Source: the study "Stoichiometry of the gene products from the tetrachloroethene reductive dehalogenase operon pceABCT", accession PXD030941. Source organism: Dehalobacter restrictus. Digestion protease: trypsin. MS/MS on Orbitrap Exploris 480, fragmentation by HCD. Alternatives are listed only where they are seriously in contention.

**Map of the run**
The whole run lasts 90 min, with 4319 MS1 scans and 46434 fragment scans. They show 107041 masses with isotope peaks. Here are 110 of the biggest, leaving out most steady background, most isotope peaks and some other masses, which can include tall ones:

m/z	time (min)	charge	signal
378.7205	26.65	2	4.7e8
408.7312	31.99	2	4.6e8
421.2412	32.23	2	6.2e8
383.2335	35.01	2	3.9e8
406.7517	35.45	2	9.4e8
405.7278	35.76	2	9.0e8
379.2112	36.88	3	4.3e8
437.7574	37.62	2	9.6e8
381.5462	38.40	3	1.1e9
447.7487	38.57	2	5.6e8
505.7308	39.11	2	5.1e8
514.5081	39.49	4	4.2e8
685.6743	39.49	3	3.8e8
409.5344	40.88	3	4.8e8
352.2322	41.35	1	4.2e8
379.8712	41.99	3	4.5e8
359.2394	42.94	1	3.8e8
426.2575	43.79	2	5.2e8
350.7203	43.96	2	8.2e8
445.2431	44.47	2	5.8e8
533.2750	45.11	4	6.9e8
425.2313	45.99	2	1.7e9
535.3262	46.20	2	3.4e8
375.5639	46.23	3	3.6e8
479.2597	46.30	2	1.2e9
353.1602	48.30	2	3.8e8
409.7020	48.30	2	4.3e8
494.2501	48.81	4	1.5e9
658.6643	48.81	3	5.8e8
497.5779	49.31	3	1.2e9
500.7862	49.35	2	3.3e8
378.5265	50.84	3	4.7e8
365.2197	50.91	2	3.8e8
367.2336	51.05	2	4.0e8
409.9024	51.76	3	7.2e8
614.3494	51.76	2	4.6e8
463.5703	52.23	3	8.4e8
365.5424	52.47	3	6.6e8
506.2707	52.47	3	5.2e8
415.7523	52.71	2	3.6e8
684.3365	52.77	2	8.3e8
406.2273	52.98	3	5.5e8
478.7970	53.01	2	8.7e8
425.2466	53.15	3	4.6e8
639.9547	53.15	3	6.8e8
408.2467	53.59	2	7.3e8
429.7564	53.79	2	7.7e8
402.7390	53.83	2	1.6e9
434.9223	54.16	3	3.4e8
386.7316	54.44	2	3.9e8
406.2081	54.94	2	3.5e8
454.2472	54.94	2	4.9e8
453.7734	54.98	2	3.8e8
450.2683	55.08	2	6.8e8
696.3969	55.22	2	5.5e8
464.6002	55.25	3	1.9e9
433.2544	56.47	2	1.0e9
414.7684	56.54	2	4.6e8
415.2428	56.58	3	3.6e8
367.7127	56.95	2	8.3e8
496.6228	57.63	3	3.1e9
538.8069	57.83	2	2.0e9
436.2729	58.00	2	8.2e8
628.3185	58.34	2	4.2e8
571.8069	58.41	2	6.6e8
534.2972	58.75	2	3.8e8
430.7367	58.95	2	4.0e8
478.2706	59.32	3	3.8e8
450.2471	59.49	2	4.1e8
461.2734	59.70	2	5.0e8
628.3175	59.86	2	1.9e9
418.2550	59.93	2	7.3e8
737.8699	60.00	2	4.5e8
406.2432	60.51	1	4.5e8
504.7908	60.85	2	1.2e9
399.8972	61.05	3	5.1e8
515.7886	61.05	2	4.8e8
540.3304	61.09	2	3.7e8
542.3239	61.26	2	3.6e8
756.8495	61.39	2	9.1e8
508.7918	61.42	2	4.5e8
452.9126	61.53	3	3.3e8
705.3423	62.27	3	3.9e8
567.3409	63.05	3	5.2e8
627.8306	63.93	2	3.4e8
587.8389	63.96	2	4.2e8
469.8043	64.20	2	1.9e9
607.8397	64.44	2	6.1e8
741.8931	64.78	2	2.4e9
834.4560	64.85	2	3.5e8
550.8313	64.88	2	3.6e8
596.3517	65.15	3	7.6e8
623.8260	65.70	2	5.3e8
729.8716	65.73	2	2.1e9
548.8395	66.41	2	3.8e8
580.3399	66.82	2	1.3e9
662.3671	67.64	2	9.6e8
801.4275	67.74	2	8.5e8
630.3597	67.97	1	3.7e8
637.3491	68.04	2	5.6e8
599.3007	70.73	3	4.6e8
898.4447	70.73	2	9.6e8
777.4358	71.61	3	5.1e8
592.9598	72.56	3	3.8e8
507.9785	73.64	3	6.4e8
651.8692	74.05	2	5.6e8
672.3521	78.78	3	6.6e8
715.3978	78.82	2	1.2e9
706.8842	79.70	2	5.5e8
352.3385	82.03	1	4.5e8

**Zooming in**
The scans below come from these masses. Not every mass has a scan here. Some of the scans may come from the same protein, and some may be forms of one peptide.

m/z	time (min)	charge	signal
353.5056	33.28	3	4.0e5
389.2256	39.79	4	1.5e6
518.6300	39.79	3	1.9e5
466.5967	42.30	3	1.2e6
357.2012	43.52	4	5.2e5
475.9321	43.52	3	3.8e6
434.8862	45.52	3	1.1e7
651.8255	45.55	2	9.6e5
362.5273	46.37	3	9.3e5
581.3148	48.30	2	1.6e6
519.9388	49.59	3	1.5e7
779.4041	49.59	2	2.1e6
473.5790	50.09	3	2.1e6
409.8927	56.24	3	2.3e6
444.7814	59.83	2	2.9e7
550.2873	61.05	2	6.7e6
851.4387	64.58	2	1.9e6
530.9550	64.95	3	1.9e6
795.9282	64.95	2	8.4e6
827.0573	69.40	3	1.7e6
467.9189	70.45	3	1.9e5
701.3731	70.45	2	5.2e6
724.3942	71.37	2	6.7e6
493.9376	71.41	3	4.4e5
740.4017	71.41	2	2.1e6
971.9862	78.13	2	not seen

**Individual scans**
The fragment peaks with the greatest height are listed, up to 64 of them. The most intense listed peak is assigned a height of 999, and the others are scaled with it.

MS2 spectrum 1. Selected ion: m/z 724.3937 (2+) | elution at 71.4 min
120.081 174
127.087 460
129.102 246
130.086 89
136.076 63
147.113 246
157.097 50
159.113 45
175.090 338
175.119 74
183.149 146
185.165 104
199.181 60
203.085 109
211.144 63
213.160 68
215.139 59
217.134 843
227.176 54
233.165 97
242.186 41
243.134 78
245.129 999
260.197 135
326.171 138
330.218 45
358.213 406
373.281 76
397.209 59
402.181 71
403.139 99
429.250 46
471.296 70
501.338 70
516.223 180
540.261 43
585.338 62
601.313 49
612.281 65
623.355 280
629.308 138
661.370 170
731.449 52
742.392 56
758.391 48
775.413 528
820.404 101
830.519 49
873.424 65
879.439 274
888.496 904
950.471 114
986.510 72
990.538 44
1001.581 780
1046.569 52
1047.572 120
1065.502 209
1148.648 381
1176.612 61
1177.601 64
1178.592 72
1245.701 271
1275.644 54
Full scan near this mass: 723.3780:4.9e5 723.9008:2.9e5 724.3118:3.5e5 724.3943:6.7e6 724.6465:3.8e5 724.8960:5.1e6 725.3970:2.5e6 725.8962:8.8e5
Proposed peptide: AMPFILNC[+57.0215]QLLK
Est. probability: 99%
Also possible: none found
Source protein: FAD-dependent thymidylate synthase (GQ588_02615, A0A857DEC8)
Assigned peaks: {"120.081": "F immonium", "129.102": "y1-H2O", "130.086": "y1-NH3", "147.113": "y1", "175.090": "a2", "199.181": "int. IL-CO", "203.085": "b2", "217.134": "int. PF-CO", "227.176": "int. IL", "242.186": "y2-H2O", "245.129": "int. PF", "260.197": "y2", "358.213": "int. PFI", "373.281": "y3", "402.181": "int. C[+57.0215]QL", "403.139": "int. NC[+57.0215]Q", "471.296": "int. PFIL", "501.338": "y4", "516.223": "int. LNC[+57.0215]Q", "585.338": "int. PFILN", "623.355": "y10^2", "661.370": "y5", "758.391": "y6-NH3", "775.413": "y6", "888.496": "y7", "1001.581": "y8", "1148.648": "y9", "1245.701": "y10"}

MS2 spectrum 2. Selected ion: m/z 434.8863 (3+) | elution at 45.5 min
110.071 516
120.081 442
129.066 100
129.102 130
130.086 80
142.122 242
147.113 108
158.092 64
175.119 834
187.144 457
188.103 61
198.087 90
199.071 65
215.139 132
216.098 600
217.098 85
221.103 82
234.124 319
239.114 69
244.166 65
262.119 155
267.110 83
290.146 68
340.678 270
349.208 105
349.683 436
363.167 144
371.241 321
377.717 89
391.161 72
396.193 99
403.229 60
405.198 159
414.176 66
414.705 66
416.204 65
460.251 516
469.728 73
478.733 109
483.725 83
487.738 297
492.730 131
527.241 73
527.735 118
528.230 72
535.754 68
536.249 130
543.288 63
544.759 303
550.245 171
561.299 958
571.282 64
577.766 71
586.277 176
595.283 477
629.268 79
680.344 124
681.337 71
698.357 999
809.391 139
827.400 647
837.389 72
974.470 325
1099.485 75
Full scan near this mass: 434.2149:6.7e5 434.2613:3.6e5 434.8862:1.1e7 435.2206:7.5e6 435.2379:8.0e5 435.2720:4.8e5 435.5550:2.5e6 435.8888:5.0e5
Proposed peptide: ITNFEHTGLDR
Est. probability: 99%
Also possible: none found
Source protein: FAD-dependent thymidylate synthase (GQ588_02615, A0A857DEC8)
Assigned peaks: {"110.071": "H immonium", "120.081": "F immonium", "158.092": "y1-NH3", "175.119": "y1", "187.144": "a2", "188.103": "int. TN-CO", "198.087": "int. TN-H2O", "215.139": "b2", "216.098": "int. TN", "221.103": "int. HT-H2O", "234.124": "int. NF-CO", "239.114": "int. HT", "262.119": "int. NF", "267.110": "int. EH", "290.146": "y2", "340.678": "y6-H2O^2", "349.683": "y6^2", "363.167": "b6-NH3^2", "391.161": "int. NFE", "403.229": "y3", "405.198": "y7-H2O^2", "414.176": "int. FEH", "460.251": "y4", "478.733": "y8-H2O^2", "487.738": "y8^2", "535.754": "y9-H2O^2", "536.249": "y9-NH3^2", "543.288": "y5-H2O", "544.759": "y9^2", "561.299": "y5", "586.277": "y10-H2O^2", "595.283": "y10^2", "680.344": "y6-H2O", "681.337": "y6-NH3", "698.357": "y6", "809.391": "y7-H2O", "827.400": "y7", "974.470": "y8"}

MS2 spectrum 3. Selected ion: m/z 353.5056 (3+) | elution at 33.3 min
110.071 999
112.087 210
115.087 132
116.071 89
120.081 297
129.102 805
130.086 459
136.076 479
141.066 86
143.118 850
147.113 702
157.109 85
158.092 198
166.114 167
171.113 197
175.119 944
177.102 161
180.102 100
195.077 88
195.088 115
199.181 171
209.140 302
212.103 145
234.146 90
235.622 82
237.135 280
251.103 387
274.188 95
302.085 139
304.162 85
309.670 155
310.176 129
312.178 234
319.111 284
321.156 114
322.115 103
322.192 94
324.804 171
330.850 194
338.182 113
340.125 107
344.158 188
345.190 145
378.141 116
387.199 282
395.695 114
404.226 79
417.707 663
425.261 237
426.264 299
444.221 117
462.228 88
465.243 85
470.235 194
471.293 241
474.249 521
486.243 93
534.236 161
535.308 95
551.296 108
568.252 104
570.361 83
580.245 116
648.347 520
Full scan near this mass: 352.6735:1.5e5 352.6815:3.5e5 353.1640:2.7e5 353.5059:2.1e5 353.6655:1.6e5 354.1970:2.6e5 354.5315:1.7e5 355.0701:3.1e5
Proposed peptide: ASDHPFTQR
Est. probability: 98%
Also possible: none found
Source protein: Ni/Fe-hydrogenase, b-type cytochrome subunit (cybH, A0A857DGM8)
Assigned peaks: {"110.071": "H immonium", "112.087": "R-NH3 immonium", "120.081": "F immonium", "141.066": "b2-H2O", "157.109": "y1-H2O", "158.092": "y1-NH3", "175.119": "y1", "322.115": "int. SDH-H2O", "340.125": "int. SDH", "387.199": "y3-NH3", "404.226": "y3", "551.296": "y4", "648.347": "y5"}

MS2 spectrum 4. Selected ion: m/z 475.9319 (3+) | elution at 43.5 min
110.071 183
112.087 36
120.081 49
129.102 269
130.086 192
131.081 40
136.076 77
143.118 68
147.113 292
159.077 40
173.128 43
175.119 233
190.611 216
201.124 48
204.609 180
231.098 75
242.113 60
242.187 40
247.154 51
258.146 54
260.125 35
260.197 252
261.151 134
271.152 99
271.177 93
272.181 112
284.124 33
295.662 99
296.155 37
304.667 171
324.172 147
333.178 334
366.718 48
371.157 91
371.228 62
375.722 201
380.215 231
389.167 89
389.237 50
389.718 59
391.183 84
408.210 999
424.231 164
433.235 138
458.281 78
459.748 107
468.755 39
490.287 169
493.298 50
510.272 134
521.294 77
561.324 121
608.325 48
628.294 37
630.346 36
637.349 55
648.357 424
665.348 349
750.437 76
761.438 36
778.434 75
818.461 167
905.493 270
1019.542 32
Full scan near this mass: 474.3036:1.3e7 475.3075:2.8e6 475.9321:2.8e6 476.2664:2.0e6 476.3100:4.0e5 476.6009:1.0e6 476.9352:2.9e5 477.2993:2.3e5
Proposed peptide: RNHLSGISATELK
Est. probability: 99%
Also possible: none found
Source protein: FAD-dependent thymidylate synthase (GQ588_02615, A0A857DEC8)
Assigned peaks: {"110.071": "H immonium", "112.087": "R-NH3 immonium", "129.102": "y1-H2O", "130.086": "y1-NH3", "131.081": "int. SA-CO", "147.113": "y1", "159.077": "int. SA", "173.128": "int. LS-CO", "201.124": "int. LS", "204.609": "b3^2", "231.098": "int. TE", "242.113": "int. SAT-H2O", "242.187": "y2-H2O", "258.146": "int. LSG", "260.125": "int. SAT", "260.197": "y2", "261.151": "b4^2", "271.152": "b2", "295.662": "b5-H2O^2", "296.155": "b5-NH3^2", "304.667": "b5^2", "324.172": "b6-H2O^2", "333.178": "b6^2", "371.228": "y3-H2O", "380.215": "a3", "389.167": "int. SATE", "389.237": "y3", "389.718": "b7^2", "391.183": "b3-NH3", "408.210": "b3", "424.231": "b8-H2O^2", "433.235": "b8^2", "459.748": "b9-H2O^2", "468.755": "b9^2", "490.287": "y4", "493.298": "a4", "510.272": "b10-H2O^2", "521.294": "b4", "561.324": "y5", "608.325": "b5", "630.346": "y6-H2O", "637.349": "a6", "648.357": "y6", "665.348": "b6", "750.437": "a7", "761.438": "y7", "778.434": "b7", "818.461": "y8", "905.493": "y9", "1019.542": "b10-H2O"}

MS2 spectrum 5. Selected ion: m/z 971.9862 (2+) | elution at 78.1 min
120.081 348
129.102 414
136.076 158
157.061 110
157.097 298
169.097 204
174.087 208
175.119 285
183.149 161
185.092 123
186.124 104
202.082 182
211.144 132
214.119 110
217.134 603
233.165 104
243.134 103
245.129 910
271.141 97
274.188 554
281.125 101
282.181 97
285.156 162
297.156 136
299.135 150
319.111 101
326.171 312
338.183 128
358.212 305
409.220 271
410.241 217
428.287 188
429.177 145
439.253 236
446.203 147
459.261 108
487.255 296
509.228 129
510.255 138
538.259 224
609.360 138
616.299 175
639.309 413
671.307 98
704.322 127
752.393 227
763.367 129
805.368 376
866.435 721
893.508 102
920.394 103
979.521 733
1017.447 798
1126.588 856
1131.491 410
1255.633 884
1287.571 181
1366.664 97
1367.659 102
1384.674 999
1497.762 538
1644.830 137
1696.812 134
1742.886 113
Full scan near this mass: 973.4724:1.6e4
Proposed peptide: NSPFLEEFLNLTEAYR
Est. probability: 99%
Also possible: none found
Source protein: FAD-dependent thymidylate synthase (GQ588_02615, A0A857DEC8)
Assigned peaks: {"120.081": "F immonium", "136.076": "Y immonium", "157.097": "int. SP-CO", "174.087": "a2", "175.119": "y1", "185.092": "int. SP", "202.082": "b2", "217.134": "int. PF-CO", "243.134": "int. LE", "245.129": "int. PF", "271.141": "a3", "281.125": "b3-H2O", "299.135": "b3", "338.183": "y2", "358.212": "int. PFL", "409.220": "y3", "429.177": "b4-NH3", "446.203": "b4", "487.255": "int. PFLE", "538.259": "y4", "616.299": "int. PFLEE", "639.309": "y5", "671.307": "b6-NH3", "752.393": "y6", "763.367": "int. PFLEEF", "866.435": "y7", "979.521": "y8", "1126.588": "y9", "1255.633": "y10", "1366.664": "y11-H2O", "1367.659": "y11-NH3", "1384.674": "y11", "1497.762": "y12", "1644.830": "y13"}

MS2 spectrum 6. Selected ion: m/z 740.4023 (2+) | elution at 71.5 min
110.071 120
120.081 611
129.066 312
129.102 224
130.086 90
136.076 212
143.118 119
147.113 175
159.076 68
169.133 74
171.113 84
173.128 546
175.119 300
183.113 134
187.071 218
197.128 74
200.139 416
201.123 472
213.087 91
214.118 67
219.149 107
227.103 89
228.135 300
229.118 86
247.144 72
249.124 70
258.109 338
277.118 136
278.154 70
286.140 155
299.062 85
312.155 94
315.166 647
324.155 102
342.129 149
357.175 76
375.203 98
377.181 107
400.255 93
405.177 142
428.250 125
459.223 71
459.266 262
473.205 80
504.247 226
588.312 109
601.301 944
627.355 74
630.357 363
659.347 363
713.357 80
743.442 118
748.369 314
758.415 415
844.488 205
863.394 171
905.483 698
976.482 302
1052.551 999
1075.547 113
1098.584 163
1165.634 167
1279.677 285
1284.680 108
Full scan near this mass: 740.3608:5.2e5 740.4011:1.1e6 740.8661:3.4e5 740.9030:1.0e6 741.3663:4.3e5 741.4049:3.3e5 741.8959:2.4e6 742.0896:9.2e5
Proposed peptide: TVNIFFVAEGINR
Est. probability: 99%
Also possible: none found
Source protein: FAD-dependent thymidylate synthase (GQ588_02615, A0A857DEC8)
Assigned peaks: {"120.081": "F immonium", "143.118": "int. VA-CO", "159.076": "int. EG-CO", "171.113": "int. VA", "173.128": "a2", "175.119": "y1", "183.113": "b2-H2O", "187.071": "int. EG", "200.139": "int. NI-CO", "201.123": "b2", "214.118": "int. VN", "219.149": "int. FV-CO", "228.135": "int. NI", "247.144": "int. FV", "315.166": "b3", "357.175": "int. VAEG", "375.203": "int. NIF", "400.255": "a4", "428.250": "b4", "459.266": "y4", "588.312": "y5", "659.347": "y6", "758.415": "y7", "905.483": "y8", "1052.551": "y9", "1165.634": "y10", "1279.677": "y11"}
Probably co-isolated: GAEFVLDFPPEMK [z=2] - b2 129.066, y1 147.113, b3 258.109, y2 278.154, b4 405.177, b5 504.247, y5 601.301, y6 748.369, y7 863.394, b9 976.482, y9 1075.547

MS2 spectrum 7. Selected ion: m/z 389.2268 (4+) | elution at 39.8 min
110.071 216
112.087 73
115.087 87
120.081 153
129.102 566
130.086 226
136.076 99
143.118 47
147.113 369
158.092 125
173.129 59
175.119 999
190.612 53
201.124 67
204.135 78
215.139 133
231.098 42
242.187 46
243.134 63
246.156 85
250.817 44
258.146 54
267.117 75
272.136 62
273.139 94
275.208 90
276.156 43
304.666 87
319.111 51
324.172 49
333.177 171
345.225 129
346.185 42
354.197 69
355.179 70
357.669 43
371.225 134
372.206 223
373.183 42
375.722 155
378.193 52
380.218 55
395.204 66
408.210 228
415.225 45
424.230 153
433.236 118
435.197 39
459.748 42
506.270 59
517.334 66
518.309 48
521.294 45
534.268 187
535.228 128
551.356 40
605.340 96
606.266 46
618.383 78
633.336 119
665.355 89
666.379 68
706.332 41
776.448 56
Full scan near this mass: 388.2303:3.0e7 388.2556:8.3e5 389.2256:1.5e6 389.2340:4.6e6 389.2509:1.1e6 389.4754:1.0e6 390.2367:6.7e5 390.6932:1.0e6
Against scan 4, the neutral mass is about 128.10 Da heavier. Recurring here: that scan's b3, b4, b5^2, b6^2, b8^2 and y1. Shifted by that mass: scan 4's y3 to 517.334 (y4 here), y4 to 618.383 (y5 here), y6 to 776.448 (y7 here).
Proposed peptide: RNHLSGISATELKK
Est. probability: 90%
Also possible: none found
Source protein: FAD-dependent thymidylate synthase (GQ588_02615, A0A857DEC8)
Assigned peaks: {"110.071": "H immonium", "112.087": "R-NH3 immonium", "129.102": "y1-H2O", "130.086": "y1-NH3", "147.113": "y1", "258.146": "int. LSG", "275.208": "y2", "304.666": "b5^2", "324.172": "b6-H2O^2", "333.177": "b6^2", "380.218": "a3", "395.204": "int. HLSG", "408.210": "b3", "424.230": "b8-H2O^2", "433.236": "b8^2", "459.748": "b9-H2O^2", "517.334": "y4", "521.294": "b4", "618.383": "y5", "776.448": "y7"}

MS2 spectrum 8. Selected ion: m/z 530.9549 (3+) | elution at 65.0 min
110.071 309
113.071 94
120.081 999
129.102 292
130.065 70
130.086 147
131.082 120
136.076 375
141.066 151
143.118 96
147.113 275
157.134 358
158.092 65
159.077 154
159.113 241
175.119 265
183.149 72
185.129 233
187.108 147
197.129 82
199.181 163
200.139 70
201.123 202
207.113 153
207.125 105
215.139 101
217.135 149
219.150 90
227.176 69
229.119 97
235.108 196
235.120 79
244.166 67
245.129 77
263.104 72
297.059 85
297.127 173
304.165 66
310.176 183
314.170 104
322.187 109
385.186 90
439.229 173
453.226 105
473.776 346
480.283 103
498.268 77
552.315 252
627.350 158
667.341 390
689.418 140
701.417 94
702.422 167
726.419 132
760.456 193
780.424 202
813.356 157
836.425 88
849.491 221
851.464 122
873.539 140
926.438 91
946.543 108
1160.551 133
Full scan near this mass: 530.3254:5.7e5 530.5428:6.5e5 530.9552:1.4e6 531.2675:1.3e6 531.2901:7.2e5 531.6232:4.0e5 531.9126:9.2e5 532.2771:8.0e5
Proposed peptide: ALELGQQALDLYTR
Est. probability: 99%
Also possible: none found
Source protein: FAD-dependent thymidylate synthase (GQ588_02615, A0A857DEC8)
Assigned peaks: {"136.076": "Y immonium", "157.134": "a2", "158.092": "y1-NH3", "175.119": "y1", "185.129": "b2", "314.170": "b3", "385.186": "int. GQQA", "439.229": "y3", "552.315": "y4", "667.341": "y5", "780.424": "y6", "851.464": "y7"}

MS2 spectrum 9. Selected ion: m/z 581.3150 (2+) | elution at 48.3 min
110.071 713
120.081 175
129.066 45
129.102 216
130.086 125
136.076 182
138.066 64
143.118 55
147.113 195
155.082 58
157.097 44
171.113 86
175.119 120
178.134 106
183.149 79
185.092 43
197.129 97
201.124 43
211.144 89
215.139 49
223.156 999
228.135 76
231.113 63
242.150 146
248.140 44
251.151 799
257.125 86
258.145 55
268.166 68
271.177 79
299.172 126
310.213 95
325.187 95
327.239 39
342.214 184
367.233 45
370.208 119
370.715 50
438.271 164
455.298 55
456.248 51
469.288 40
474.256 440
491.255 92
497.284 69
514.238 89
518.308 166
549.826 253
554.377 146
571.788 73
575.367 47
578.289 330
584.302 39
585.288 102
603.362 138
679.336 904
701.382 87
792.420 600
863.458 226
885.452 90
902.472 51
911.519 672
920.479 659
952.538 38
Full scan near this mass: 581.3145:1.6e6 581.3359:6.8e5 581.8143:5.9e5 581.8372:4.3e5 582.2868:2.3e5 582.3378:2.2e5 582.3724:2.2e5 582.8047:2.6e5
Proposed peptide: AGLGALTSTQSR
Est. probability: 99%
Also possible: none found
Source protein: FAD-dependent thymidylate synthase (GQ588_02615, A0A857DEC8)
Assigned peaks: {"129.066": "b2", "175.119": "y1", "228.135": "int. GLG", "242.150": "b3", "271.177": "a4", "299.172": "b4", "342.214": "a5", "370.208": "b5", "491.255": "y4", "578.289": "y5", "679.336": "y6", "792.420": "y7", "863.458": "y8", "902.472": "y9-H2O", "920.479": "y9"}

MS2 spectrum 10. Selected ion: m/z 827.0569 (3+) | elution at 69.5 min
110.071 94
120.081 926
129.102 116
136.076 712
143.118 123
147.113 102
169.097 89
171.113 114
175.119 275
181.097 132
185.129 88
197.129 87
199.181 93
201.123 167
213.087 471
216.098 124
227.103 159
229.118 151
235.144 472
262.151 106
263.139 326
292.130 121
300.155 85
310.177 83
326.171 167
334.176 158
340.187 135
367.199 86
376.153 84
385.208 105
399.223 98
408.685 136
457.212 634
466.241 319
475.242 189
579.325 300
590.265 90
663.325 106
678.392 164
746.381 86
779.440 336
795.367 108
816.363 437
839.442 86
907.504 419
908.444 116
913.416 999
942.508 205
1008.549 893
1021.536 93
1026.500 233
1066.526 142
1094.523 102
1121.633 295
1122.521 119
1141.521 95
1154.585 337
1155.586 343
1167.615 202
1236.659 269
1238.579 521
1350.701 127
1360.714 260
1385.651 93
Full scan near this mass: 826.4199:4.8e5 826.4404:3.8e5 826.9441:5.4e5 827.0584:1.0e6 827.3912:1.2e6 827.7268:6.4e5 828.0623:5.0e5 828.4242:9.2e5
Proposed peptide: YVALDQDAFAFPDLPPEDYHR
Est. probability: 99%
Also possible: none found
Source protein: FAD-dependent thymidylate synthase (GQ588_02615, A0A857DEC8)
Assigned peaks: {"110.071": "H immonium", "120.081": "F immonium", "136.076": "Y immonium", "143.118": "int. VA-CO", "171.113": "int. VA", "175.119": "y1", "185.129": "int. AL", "213.087": "int. PD", "227.103": "int. PE", "235.144": "a2", "263.139": "b2", "300.155": "int. ALD", "326.171": "int. PDL", "334.176": "b3", "399.223": "int. VALD", "408.685": "y6^2", "457.212": "y7^2", "475.242": "y3", "590.265": "y4", "816.363": "y6", "913.416": "y7", "1026.500": "y8", "1066.526": "a10", "1094.523": "b10", "1141.521": "y9", "1238.579": "y10", "1385.651": "y11"}
Probably co-isolated: EVVGLPDPVGGGELWK [z=2] - y1 147.113, b2 229.118, b4 385.208, y7 746.381, y9 942.508, y11 1154.585

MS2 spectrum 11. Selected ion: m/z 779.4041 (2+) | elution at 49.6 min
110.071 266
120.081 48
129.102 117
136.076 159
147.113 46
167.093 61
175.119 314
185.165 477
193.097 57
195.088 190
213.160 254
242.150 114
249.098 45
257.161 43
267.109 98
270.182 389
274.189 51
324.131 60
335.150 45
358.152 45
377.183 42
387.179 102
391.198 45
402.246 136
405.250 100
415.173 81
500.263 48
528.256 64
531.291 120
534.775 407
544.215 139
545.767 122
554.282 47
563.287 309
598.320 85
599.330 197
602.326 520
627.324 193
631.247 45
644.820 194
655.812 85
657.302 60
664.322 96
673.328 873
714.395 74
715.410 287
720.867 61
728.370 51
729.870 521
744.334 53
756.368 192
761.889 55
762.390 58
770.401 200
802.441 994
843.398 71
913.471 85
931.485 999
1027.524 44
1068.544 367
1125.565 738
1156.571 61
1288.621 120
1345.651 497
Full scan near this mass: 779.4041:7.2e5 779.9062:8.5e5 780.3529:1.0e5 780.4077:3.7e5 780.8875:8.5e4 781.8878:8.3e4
Proposed peptide: VLGYGHESIAEQVR
Est. probability: 99%
Also possible: none found
Source protein: FAD-dependent thymidylate synthase (GQ588_02615, A0A857DEC8)
Assigned peaks: {"110.071": "H immonium", "136.076": "Y immonium", "167.093": "int. GH-CO", "175.119": "y1", "185.165": "a2", "195.088": "int. GH", "213.160": "b2", "249.098": "int. HE-H2O", "257.161": "y2-NH3", "267.109": "int. HE", "270.182": "b3", "274.189": "y2", "324.131": "int. GHE", "358.152": "int. YGH", "391.198": "int. LGYG", "402.246": "y3", "415.173": "int. GYGH", "531.291": "y4", "534.775": "y9^2", "554.282": "y10-H2O^2", "563.287": "y10^2", "599.330": "a6", "602.326": "y5", "627.324": "b6", "644.820": "y11^2", "664.322": "y12-H2O^2", "673.328": "y12^2", "715.410": "y6", "720.867": "y13-H2O^2", "728.370": "a7", "729.870": "y13^2", "756.368": "b7", "770.401": "precursor-H2O^2", "802.441": "y7", "843.398": "b8", "913.471": "y8-H2O", "931.485": "y8", "1027.524": "b10", "1068.544": "y9", "1125.565": "y10", "1156.571": "b11", "1288.621": "y11", "1345.651": "y12"}

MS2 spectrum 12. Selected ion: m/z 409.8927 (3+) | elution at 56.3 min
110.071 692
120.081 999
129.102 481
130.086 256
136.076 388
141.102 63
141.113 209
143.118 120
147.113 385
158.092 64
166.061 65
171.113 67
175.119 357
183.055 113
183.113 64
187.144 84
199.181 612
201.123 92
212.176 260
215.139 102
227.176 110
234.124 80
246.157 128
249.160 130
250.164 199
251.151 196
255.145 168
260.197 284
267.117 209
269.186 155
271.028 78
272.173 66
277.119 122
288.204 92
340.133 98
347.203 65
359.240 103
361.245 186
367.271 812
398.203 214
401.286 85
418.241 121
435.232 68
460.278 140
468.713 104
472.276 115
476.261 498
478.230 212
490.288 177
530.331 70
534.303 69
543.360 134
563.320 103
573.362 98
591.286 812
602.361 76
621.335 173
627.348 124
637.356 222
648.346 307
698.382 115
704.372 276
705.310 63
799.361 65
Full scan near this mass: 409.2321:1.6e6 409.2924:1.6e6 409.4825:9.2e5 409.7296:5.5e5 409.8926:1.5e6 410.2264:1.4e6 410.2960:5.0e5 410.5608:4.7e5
Proposed peptide: KYEGIFETLK
Est. probability: 98%
Also possible: none found
Source protein: FAD-dependent thymidylate synthase (GQ588_02615, A0A857DEC8)
Assigned peaks: {"120.081": "F immonium", "129.102": "y1-H2O", "130.086": "y1-NH3", "136.076": "Y immonium", "147.113": "y1", "260.197": "y2", "361.245": "y3", "472.276": "y4-H2O", "478.230": "b4", "490.288": "y4", "637.356": "y5"}

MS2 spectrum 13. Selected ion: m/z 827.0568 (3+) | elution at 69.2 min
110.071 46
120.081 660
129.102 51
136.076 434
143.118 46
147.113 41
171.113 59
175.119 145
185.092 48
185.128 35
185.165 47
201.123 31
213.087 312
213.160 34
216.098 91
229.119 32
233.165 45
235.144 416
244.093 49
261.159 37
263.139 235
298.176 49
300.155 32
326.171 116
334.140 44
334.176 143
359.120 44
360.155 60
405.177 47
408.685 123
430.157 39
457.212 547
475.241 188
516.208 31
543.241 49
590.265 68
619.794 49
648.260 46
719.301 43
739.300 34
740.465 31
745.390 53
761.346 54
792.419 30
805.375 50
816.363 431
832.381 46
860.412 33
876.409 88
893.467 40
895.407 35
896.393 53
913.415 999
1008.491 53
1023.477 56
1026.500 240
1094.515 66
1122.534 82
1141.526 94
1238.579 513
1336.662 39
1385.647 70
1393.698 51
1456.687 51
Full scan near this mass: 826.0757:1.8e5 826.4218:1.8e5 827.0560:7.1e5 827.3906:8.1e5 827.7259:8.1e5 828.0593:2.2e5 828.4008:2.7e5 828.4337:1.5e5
The same precursor as scan 10 and at about the same time. The peaks in common include scan 10's y6, y6^2, y7, y7^2, y8, y9, y10 and y11.
Proposed peptide: YVALDQDAFAFPDLPPEDYHR
Est. probability: 99%
Also possible: none found
Source protein: FAD-dependent thymidylate synthase (GQ588_02615, A0A857DEC8)
Assigned peaks: {"110.071": "H immonium", "120.081": "F immonium", "136.076": "Y immonium", "143.118": "int. VA-CO", "171.113": "int. VA", "175.119": "y1", "185.092": "int. PD-CO", "185.128": "int. AL", "201.123": "int. LD-CO", "213.087": "int. PD", "216.098": "int. DQ-CO", "229.119": "int. LD", "235.144": "a2", "244.093": "int. DQ", "263.139": "b2", "300.155": "int. ALD", "326.171": "int. PDL", "334.140": "int. DAF", "334.176": "b3", "359.120": "int. DQD", "360.155": "y5^2", "405.177": "int. DAFA", "408.685": "y6^2", "430.157": "int. DQDA", "457.212": "y7^2", "475.241": "y3", "590.265": "y4", "619.794": "y10^2", "739.300": "int. PPEDYH", "805.375": "b7", "816.363": "y6", "876.409": "b8", "895.407": "y15^2", "896.393": "y7-NH3", "913.415": "y7", "1008.491": "y8-H2O", "1023.477": "b9", "1026.500": "y8", "1094.515": "b10", "1141.526": "y9", "1238.579": "y10", "1385.647": "y11", "1456.687": "y12"}

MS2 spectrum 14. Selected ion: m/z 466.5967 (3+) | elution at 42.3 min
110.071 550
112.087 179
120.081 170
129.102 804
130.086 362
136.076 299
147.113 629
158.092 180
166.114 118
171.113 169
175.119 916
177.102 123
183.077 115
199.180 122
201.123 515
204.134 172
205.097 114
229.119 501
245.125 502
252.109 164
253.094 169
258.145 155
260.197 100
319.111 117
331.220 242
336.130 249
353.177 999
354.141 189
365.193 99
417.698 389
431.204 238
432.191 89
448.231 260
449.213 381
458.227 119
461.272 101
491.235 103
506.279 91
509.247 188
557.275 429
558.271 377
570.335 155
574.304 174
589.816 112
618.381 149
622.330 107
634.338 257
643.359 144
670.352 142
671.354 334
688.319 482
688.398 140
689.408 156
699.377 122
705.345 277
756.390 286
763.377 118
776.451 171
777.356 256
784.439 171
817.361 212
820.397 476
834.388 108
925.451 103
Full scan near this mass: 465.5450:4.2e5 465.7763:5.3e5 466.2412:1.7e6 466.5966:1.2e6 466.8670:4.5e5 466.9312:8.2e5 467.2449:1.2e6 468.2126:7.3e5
Relative to scan 7, this peptide measures about 156.11 Da lighter. The peaks in common include scan 7's y1, y5 and y7. Moved by the same mass: scan 7's b4 to 365.193 (b3 here).
Proposed peptide: NHLSGISATELKK
Est. probability: 99%
Also possible: none found
Source protein: FAD-dependent thymidylate synthase (GQ588_02615, A0A857DEC8)
Assigned peaks: {"110.071": "H immonium", "129.102": "y1-H2O", "130.086": "y1-NH3", "147.113": "y1", "252.109": "b2", "365.193": "b3", "491.235": "b5-H2O", "509.247": "b5", "618.381": "y5", "622.330": "b6", "763.377": "b8-NH3", "776.451": "y7"}

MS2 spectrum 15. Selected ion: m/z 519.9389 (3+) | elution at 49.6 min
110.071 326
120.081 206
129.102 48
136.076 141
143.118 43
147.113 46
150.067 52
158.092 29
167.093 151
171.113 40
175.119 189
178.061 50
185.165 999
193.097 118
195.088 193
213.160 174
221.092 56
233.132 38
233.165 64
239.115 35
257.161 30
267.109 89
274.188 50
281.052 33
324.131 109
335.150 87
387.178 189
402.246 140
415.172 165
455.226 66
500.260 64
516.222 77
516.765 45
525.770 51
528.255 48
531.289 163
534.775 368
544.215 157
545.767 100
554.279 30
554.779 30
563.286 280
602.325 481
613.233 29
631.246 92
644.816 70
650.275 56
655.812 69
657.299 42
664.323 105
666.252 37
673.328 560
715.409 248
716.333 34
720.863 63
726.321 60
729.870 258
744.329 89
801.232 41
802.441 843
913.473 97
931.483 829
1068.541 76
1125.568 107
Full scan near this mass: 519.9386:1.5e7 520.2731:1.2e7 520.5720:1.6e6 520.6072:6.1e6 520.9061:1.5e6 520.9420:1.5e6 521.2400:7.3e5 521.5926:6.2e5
Same neutral mass as scan 11, at another charge and at about the same time. Shared peaks include that scan's y8, y9, y9^2, y10, y10^2, y11^2, y12^2 and y13^2.
Proposed peptide: VLGYGHESIAEQVR
Est. probability: 99%
Also possible: none found
Source protein: FAD-dependent thymidylate synthase (GQ588_02615, A0A857DEC8)
Assigned peaks: {"110.071": "H immonium", "136.076": "Y immonium", "143.118": "int. LG-CO", "158.092": "y1-NH3", "167.093": "int. GH-CO", "171.113": "int. LG", "175.119": "y1", "185.165": "a2", "193.097": "int. GY-CO", "195.088": "int. GH", "213.160": "b2", "221.092": "int. GY", "239.115": "int. HE-CO", "257.161": "y2-NH3", "267.109": "int. HE", "274.188": "y2", "324.131": "int. GHE", "402.246": "y3", "415.172": "int. GYGH", "525.770": "y9-H2O^2", "531.289": "y4", "534.775": "y9^2", "554.279": "y10-H2O^2", "554.779": "y10-H2O^2+i", "563.286": "y10^2", "602.325": "y5", "644.816": "y11^2", "664.323": "y12-H2O^2", "673.328": "y12^2", "715.409": "y6", "720.863": "y13-H2O^2", "729.870": "y13^2", "802.441": "y7", "913.473": "y8-H2O", "931.483": "y8", "1068.541": "y9", "1125.568": "y10"}

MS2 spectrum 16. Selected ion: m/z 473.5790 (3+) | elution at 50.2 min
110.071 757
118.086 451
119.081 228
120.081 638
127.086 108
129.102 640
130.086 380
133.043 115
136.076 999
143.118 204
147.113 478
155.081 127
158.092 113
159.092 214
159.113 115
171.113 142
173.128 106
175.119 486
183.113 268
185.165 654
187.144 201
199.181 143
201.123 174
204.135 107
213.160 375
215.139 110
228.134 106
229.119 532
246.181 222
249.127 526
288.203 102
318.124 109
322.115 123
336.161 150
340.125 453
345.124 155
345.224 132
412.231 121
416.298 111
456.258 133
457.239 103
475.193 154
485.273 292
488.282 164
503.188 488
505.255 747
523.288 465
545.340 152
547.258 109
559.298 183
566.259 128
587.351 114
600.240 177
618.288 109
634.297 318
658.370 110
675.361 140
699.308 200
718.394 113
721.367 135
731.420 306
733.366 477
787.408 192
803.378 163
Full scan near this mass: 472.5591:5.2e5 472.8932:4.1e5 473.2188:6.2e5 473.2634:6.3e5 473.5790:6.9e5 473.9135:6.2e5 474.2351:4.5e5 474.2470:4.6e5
Proposed peptide: TC[+57.0215]LNAQWEIRK
Est. probability: 75%
Also possible: none found
Source protein: FAD-dependent thymidylate synthase (GQ588_02615, A0A857DEC8), if the peptide is right
Assigned peaks: {"129.102": "y1-H2O", "130.086": "y1-NH3", "133.043": "C(cam) immonium", "147.113": "y1", "159.092": "W immonium", "416.298": "y3", "457.239": "y7-NH3^2", "545.340": "y4", "731.420": "y5"}

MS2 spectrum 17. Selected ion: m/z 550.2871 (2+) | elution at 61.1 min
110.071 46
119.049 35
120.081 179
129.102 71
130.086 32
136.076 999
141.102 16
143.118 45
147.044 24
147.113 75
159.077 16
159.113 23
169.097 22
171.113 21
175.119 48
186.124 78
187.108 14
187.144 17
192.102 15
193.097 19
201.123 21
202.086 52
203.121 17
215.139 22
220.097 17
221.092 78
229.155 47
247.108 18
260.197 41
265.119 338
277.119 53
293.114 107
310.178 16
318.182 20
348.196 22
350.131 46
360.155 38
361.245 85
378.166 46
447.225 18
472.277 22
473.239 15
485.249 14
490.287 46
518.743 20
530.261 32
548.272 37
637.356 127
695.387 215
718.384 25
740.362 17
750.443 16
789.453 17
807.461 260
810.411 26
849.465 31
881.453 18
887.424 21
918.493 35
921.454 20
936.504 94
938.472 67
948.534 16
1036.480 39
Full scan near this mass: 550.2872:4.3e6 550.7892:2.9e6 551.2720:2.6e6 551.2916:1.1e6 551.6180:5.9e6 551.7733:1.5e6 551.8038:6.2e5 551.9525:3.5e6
Against scan 12, this peptide measures about 128.10 Da lighter. Recurring here: scan 12's y1, y2, y3, y4 and y5. Moved by the same mass: that scan's b4 to 350.131 (b3 here).
Proposed peptide: YEGIFETLK
Est. probability: 99%
Also possible: none found
Source protein: FAD-dependent thymidylate synthase (GQ588_02615, A0A857DEC8)
Assigned peaks: {"120.081": "F immonium", "129.102": "y1-H2O", "130.086": "y1-NH3", "136.076": "Y immonium", "143.118": "int. GI-CO", "147.113": "y1", "171.113": "int. GI", "187.144": "int. TL-CO", "215.139": "int. TL", "260.197": "y2", "265.119": "a2", "277.119": "int. FE", "293.114": "b2", "310.178": "y5-H2O^2", "318.182": "int. GIF", "350.131": "b3", "360.155": "int. FET-H2O", "361.245": "y3", "378.166": "int. FET", "447.225": "int. EGIF", "472.277": "y4-H2O", "490.287": "y4", "637.356": "y5", "750.443": "y6", "789.453": "y7-H2O", "807.461": "y7", "918.493": "y8-H2O", "936.504": "y8"}

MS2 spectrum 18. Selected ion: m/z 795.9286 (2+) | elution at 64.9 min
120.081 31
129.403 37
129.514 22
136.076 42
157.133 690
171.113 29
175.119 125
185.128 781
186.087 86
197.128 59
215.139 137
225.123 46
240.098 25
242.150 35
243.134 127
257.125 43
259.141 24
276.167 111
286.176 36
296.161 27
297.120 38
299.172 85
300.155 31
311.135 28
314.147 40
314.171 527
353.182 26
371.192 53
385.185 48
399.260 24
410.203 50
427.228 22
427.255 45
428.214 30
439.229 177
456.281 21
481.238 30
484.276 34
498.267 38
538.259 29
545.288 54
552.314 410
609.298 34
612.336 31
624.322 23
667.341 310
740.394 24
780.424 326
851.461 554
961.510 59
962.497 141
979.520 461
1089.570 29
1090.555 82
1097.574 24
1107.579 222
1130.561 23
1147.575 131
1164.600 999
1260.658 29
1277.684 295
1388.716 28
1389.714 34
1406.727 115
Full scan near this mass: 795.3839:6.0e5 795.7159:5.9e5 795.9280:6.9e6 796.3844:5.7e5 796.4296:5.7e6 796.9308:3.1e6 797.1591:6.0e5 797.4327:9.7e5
The same neutral mass as scan 8, at another charge and at about the same time. Recurring here: scan 8's b2, b3, y1, y3, y4, y5, y6 and y7.
Proposed peptide: ALELGQQALDLYTR
Est. probability: 99%
Also possible: none found
Source protein: FAD-dependent thymidylate synthase (GQ588_02615, A0A857DEC8)
Assigned peaks: {"136.076": "Y immonium", "157.133": "a2", "171.113": "int. LG", "175.119": "y1", "185.128": "b2", "186.087": "int. GQ", "215.139": "int. LE-CO", "225.123": "int. LE-H2O", "243.134": "int. LE", "257.125": "int. QQ", "259.141": "y2-NH3", "276.167": "y2", "286.176": "a3", "296.161": "b3-H2O", "299.172": "int. LGQ", "300.155": "int. ELG", "314.147": "int. GQQ", "314.171": "b3", "385.185": "int. GQQA", "399.260": "a4", "427.228": "int. LGQQ", "427.255": "b4", "428.214": "int. ELGQ", "439.229": "y3", "456.281": "a5", "484.276": "b5", "545.288": "y9-H2O^2", "552.314": "y4", "612.336": "b6", "667.341": "y5", "740.394": "b7", "780.424": "y6", "851.461": "y7", "961.510": "y8-H2O", "962.497": "y8-NH3", "979.520": "y8", "1089.570": "y9-H2O", "1090.555": "y9-NH3", "1107.579": "y9", "1147.575": "y10-NH3", "1164.600": "y10", "1260.658": "y11-NH3", "1277.684": "y11", "1388.716": "y12-H2O", "1389.714": "y12-H2O+i", "1406.727": "y12"}

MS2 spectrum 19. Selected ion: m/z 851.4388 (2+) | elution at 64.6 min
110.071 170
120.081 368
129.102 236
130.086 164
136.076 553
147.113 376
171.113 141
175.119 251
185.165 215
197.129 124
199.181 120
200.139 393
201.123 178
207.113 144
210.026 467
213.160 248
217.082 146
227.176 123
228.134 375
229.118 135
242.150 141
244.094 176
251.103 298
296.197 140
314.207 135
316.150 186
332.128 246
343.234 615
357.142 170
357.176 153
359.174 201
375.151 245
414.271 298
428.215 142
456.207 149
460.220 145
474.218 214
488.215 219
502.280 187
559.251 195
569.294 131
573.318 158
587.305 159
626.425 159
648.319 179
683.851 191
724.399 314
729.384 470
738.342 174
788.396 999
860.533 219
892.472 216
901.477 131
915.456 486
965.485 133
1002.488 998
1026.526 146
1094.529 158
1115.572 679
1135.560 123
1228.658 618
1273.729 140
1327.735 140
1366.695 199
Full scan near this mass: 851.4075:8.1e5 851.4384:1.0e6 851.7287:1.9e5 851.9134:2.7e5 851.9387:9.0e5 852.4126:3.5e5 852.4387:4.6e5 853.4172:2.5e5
Proposed peptide: ASSEVLLSWGEEAPVK
Est. probability: 99%
Also possible: none found
Source protein: FAD-dependent thymidylate synthase (GQ588_02615, A0A857DEC8)
Assigned peaks: {"129.102": "y1-H2O", "130.086": "y1-NH3", "147.113": "y1", "296.197": "int. LLS-H2O", "314.207": "int. LLS", "316.150": "int. SEV", "343.234": "y3", "357.142": "b4-H2O", "375.151": "b4", "414.271": "y4", "456.207": "b5-H2O", "474.218": "b5", "569.294": "b6-H2O", "587.305": "b6", "729.384": "y7", "915.456": "y8", "1002.488": "y9", "1115.572": "y10", "1228.658": "y11", "1327.735": "y12"}

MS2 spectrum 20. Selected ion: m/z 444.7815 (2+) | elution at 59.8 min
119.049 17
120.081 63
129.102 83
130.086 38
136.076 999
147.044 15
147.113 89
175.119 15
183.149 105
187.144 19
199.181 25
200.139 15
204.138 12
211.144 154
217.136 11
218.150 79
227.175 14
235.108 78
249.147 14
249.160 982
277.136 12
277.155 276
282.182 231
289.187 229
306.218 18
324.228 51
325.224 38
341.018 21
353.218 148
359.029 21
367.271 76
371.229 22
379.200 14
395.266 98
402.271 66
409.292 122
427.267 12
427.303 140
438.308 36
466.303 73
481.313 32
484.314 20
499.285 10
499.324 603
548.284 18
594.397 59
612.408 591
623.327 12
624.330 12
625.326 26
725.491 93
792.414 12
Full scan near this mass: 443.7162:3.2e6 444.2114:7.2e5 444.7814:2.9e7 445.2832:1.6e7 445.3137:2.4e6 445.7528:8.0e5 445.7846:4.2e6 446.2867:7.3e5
Proposed peptide: YILPLAAK
Est. probability: 99%
Also possible: none found
Source protein: FAD-dependent thymidylate synthase (GQ588_02615, A0A857DEC8)
Assigned peaks: {"129.102": "y1-H2O", "130.086": "y1-NH3", "136.076": "Y immonium", "147.113": "y1", "183.149": "int. LP-CO", "199.181": "int. IL-CO", "200.139": "y2-H2O", "211.144": "int. LP", "218.150": "y2", "227.175": "int. IL", "249.160": "a2", "277.155": "b2", "282.182": "int. PLA", "289.187": "y3", "324.228": "int. ILP", "353.218": "int. PLAA", "395.266": "int. LPLA", "402.271": "y4", "499.324": "y5", "612.408": "y6", "725.491": "y7"}

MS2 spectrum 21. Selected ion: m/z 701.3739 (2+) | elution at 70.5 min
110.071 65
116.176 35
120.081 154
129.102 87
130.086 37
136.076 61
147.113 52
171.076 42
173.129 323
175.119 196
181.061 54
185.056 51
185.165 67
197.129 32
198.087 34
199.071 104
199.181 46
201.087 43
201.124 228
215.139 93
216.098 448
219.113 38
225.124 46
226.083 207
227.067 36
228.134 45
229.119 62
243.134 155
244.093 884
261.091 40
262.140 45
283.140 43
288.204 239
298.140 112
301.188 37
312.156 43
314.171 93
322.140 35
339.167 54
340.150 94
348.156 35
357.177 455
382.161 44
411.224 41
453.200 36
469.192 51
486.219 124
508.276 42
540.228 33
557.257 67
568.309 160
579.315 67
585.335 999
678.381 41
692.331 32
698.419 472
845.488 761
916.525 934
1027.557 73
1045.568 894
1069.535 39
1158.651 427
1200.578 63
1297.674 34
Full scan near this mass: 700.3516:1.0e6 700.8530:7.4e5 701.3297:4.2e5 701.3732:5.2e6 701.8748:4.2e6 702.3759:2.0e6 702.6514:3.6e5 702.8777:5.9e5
Proposed peptide: NELEAFLPAELR
Est. probability: 99%
Also possible: none found
Source protein: FAD-dependent thymidylate synthase (GQ588_02615, A0A857DEC8)
Assigned peaks: {"120.081": "F immonium", "175.119": "y1", "201.087": "int. EA", "215.139": "int. EL-CO", "216.098": "a2", "219.113": "int. AF", "225.124": "int. EL-H2O", "226.083": "b2-H2O", "227.067": "b2-NH3", "243.134": "int. EL", "244.093": "b2", "288.204": "y2", "298.140": "int. PAE", "314.171": "int. LEA", "339.167": "b3-H2O", "340.150": "b3-NH3", "348.156": "int. EAF", "357.177": "b3", "411.224": "int. LPAE", "469.192": "b4-NH3", "486.219": "b4", "540.228": "b5-NH3", "557.257": "b5", "568.309": "y5-NH3", "585.335": "y5", "698.419": "y6", "845.488": "y7", "916.525": "y8", "1027.557": "y9-H2O", "1045.568": "y9", "1158.651": "y10"}

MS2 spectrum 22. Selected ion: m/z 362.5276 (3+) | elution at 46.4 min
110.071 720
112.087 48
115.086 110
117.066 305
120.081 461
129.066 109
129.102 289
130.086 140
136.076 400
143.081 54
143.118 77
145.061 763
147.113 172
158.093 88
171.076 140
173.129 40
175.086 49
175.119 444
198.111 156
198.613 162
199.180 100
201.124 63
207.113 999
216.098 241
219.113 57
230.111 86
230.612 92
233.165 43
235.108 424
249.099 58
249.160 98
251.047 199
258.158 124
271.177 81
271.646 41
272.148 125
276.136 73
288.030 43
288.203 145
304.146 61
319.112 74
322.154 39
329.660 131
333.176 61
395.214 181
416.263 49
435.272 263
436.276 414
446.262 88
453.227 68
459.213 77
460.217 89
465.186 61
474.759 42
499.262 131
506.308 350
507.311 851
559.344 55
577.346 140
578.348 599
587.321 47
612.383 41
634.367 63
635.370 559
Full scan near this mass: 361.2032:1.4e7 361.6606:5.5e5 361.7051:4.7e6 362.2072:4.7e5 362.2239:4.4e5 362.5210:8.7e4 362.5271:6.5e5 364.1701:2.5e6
Proposed peptide: not identified
A peptide near this m/z would explain some peaks: SGAAFLR [z=2] - b2 145.061, y1 175.119, b3 216.098, y2 288.203, y3 435.272, y4 506.308, y5 577.346, y6 634.367

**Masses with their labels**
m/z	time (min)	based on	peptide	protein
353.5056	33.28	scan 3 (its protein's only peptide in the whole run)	ASDHPFTQR	cybH (rests on one peptide)
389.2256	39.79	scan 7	RNHLSGISATELKK	FAD-dependent thymidylate synthase (A0A857DEC8)
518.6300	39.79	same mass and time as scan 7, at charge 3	RNHLSGISATELKK	FAD-dependent thymidylate synthase (A0A857DEC8)
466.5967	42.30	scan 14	NHLSGISATELKK	FAD-dependent thymidylate synthase (A0A857DEC8)
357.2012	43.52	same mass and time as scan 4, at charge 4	RNHLSGISATELK	FAD-dependent thymidylate synthase (A0A857DEC8)
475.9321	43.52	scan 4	RNHLSGISATELK	FAD-dependent thymidylate synthase (A0A857DEC8)
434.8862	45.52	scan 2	ITNFEHTGLDR	FAD-dependent thymidylate synthase (A0A857DEC8)
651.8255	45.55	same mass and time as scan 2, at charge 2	ITNFEHTGLDR	FAD-dependent thymidylate synthase (A0A857DEC8)
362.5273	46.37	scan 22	unassigned	-
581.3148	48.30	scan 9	AGLGALTSTQSR	FAD-dependent thymidylate synthase (A0A857DEC8)
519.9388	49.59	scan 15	VLGYGHESIAEQVR	FAD-dependent thymidylate synthase (A0A857DEC8)
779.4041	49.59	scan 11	VLGYGHESIAEQVR	FAD-dependent thymidylate synthase (A0A857DEC8)
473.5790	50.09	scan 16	TC[+57.0215]LNAQWEIRK (uncertain)	FAD-dependent thymidylate synthase (A0A857DEC8), if the peptide is right
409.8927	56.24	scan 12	KYEGIFETLK	FAD-dependent thymidylate synthase (A0A857DEC8)
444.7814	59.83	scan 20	YILPLAAK	FAD-dependent thymidylate synthase (A0A857DEC8)
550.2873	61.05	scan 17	YEGIFETLK	FAD-dependent thymidylate synthase (A0A857DEC8)
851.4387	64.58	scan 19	ASSEVLLSWGEEAPVK	FAD-dependent thymidylate synthase (A0A857DEC8)
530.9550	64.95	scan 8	ALELGQQALDLYTR	FAD-dependent thymidylate synthase (A0A857DEC8)
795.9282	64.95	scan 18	ALELGQQALDLYTR	FAD-dependent thymidylate synthase (A0A857DEC8)
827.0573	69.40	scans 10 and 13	YVALDQDAFAFPDLPPEDYHR	FAD-dependent thymidylate synthase (A0A857DEC8)
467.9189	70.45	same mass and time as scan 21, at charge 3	NELEAFLPAELR	FAD-dependent thymidylate synthase (A0A857DEC8)
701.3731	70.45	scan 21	NELEAFLPAELR	FAD-dependent thymidylate synthase (A0A857DEC8)
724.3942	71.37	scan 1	AMPFILNC[+57.0215]QLLK	FAD-dependent thymidylate synthase (A0A857DEC8)
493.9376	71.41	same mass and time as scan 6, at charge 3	TVNIFFVAEGINR	FAD-dependent thymidylate synthase (A0A857DEC8)
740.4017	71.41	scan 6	TVNIFFVAEGINR	FAD-dependent thymidylate synthase (A0A857DEC8)
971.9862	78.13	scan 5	NSPFLEEFLNLTEAYR	FAD-dependent thymidylate synthase (A0A857DEC8)

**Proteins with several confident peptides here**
- Scans 1, 2, 4, 5, 6, 7, 8, 9, 10, 11, 12, 13, 14, 15, 17, 18, 19, 20 and 21: 16 peptides of FAD-dependent thymidylate synthase (GQ588_02615, A0A857DEC8). These scans cover residues 3-13, 20-33, 37-49, 69-103, 132-139, 162-183, 229-256, 264-277, 324-339 and 354-365 of its 444 residues. Scan 16 may belong here too.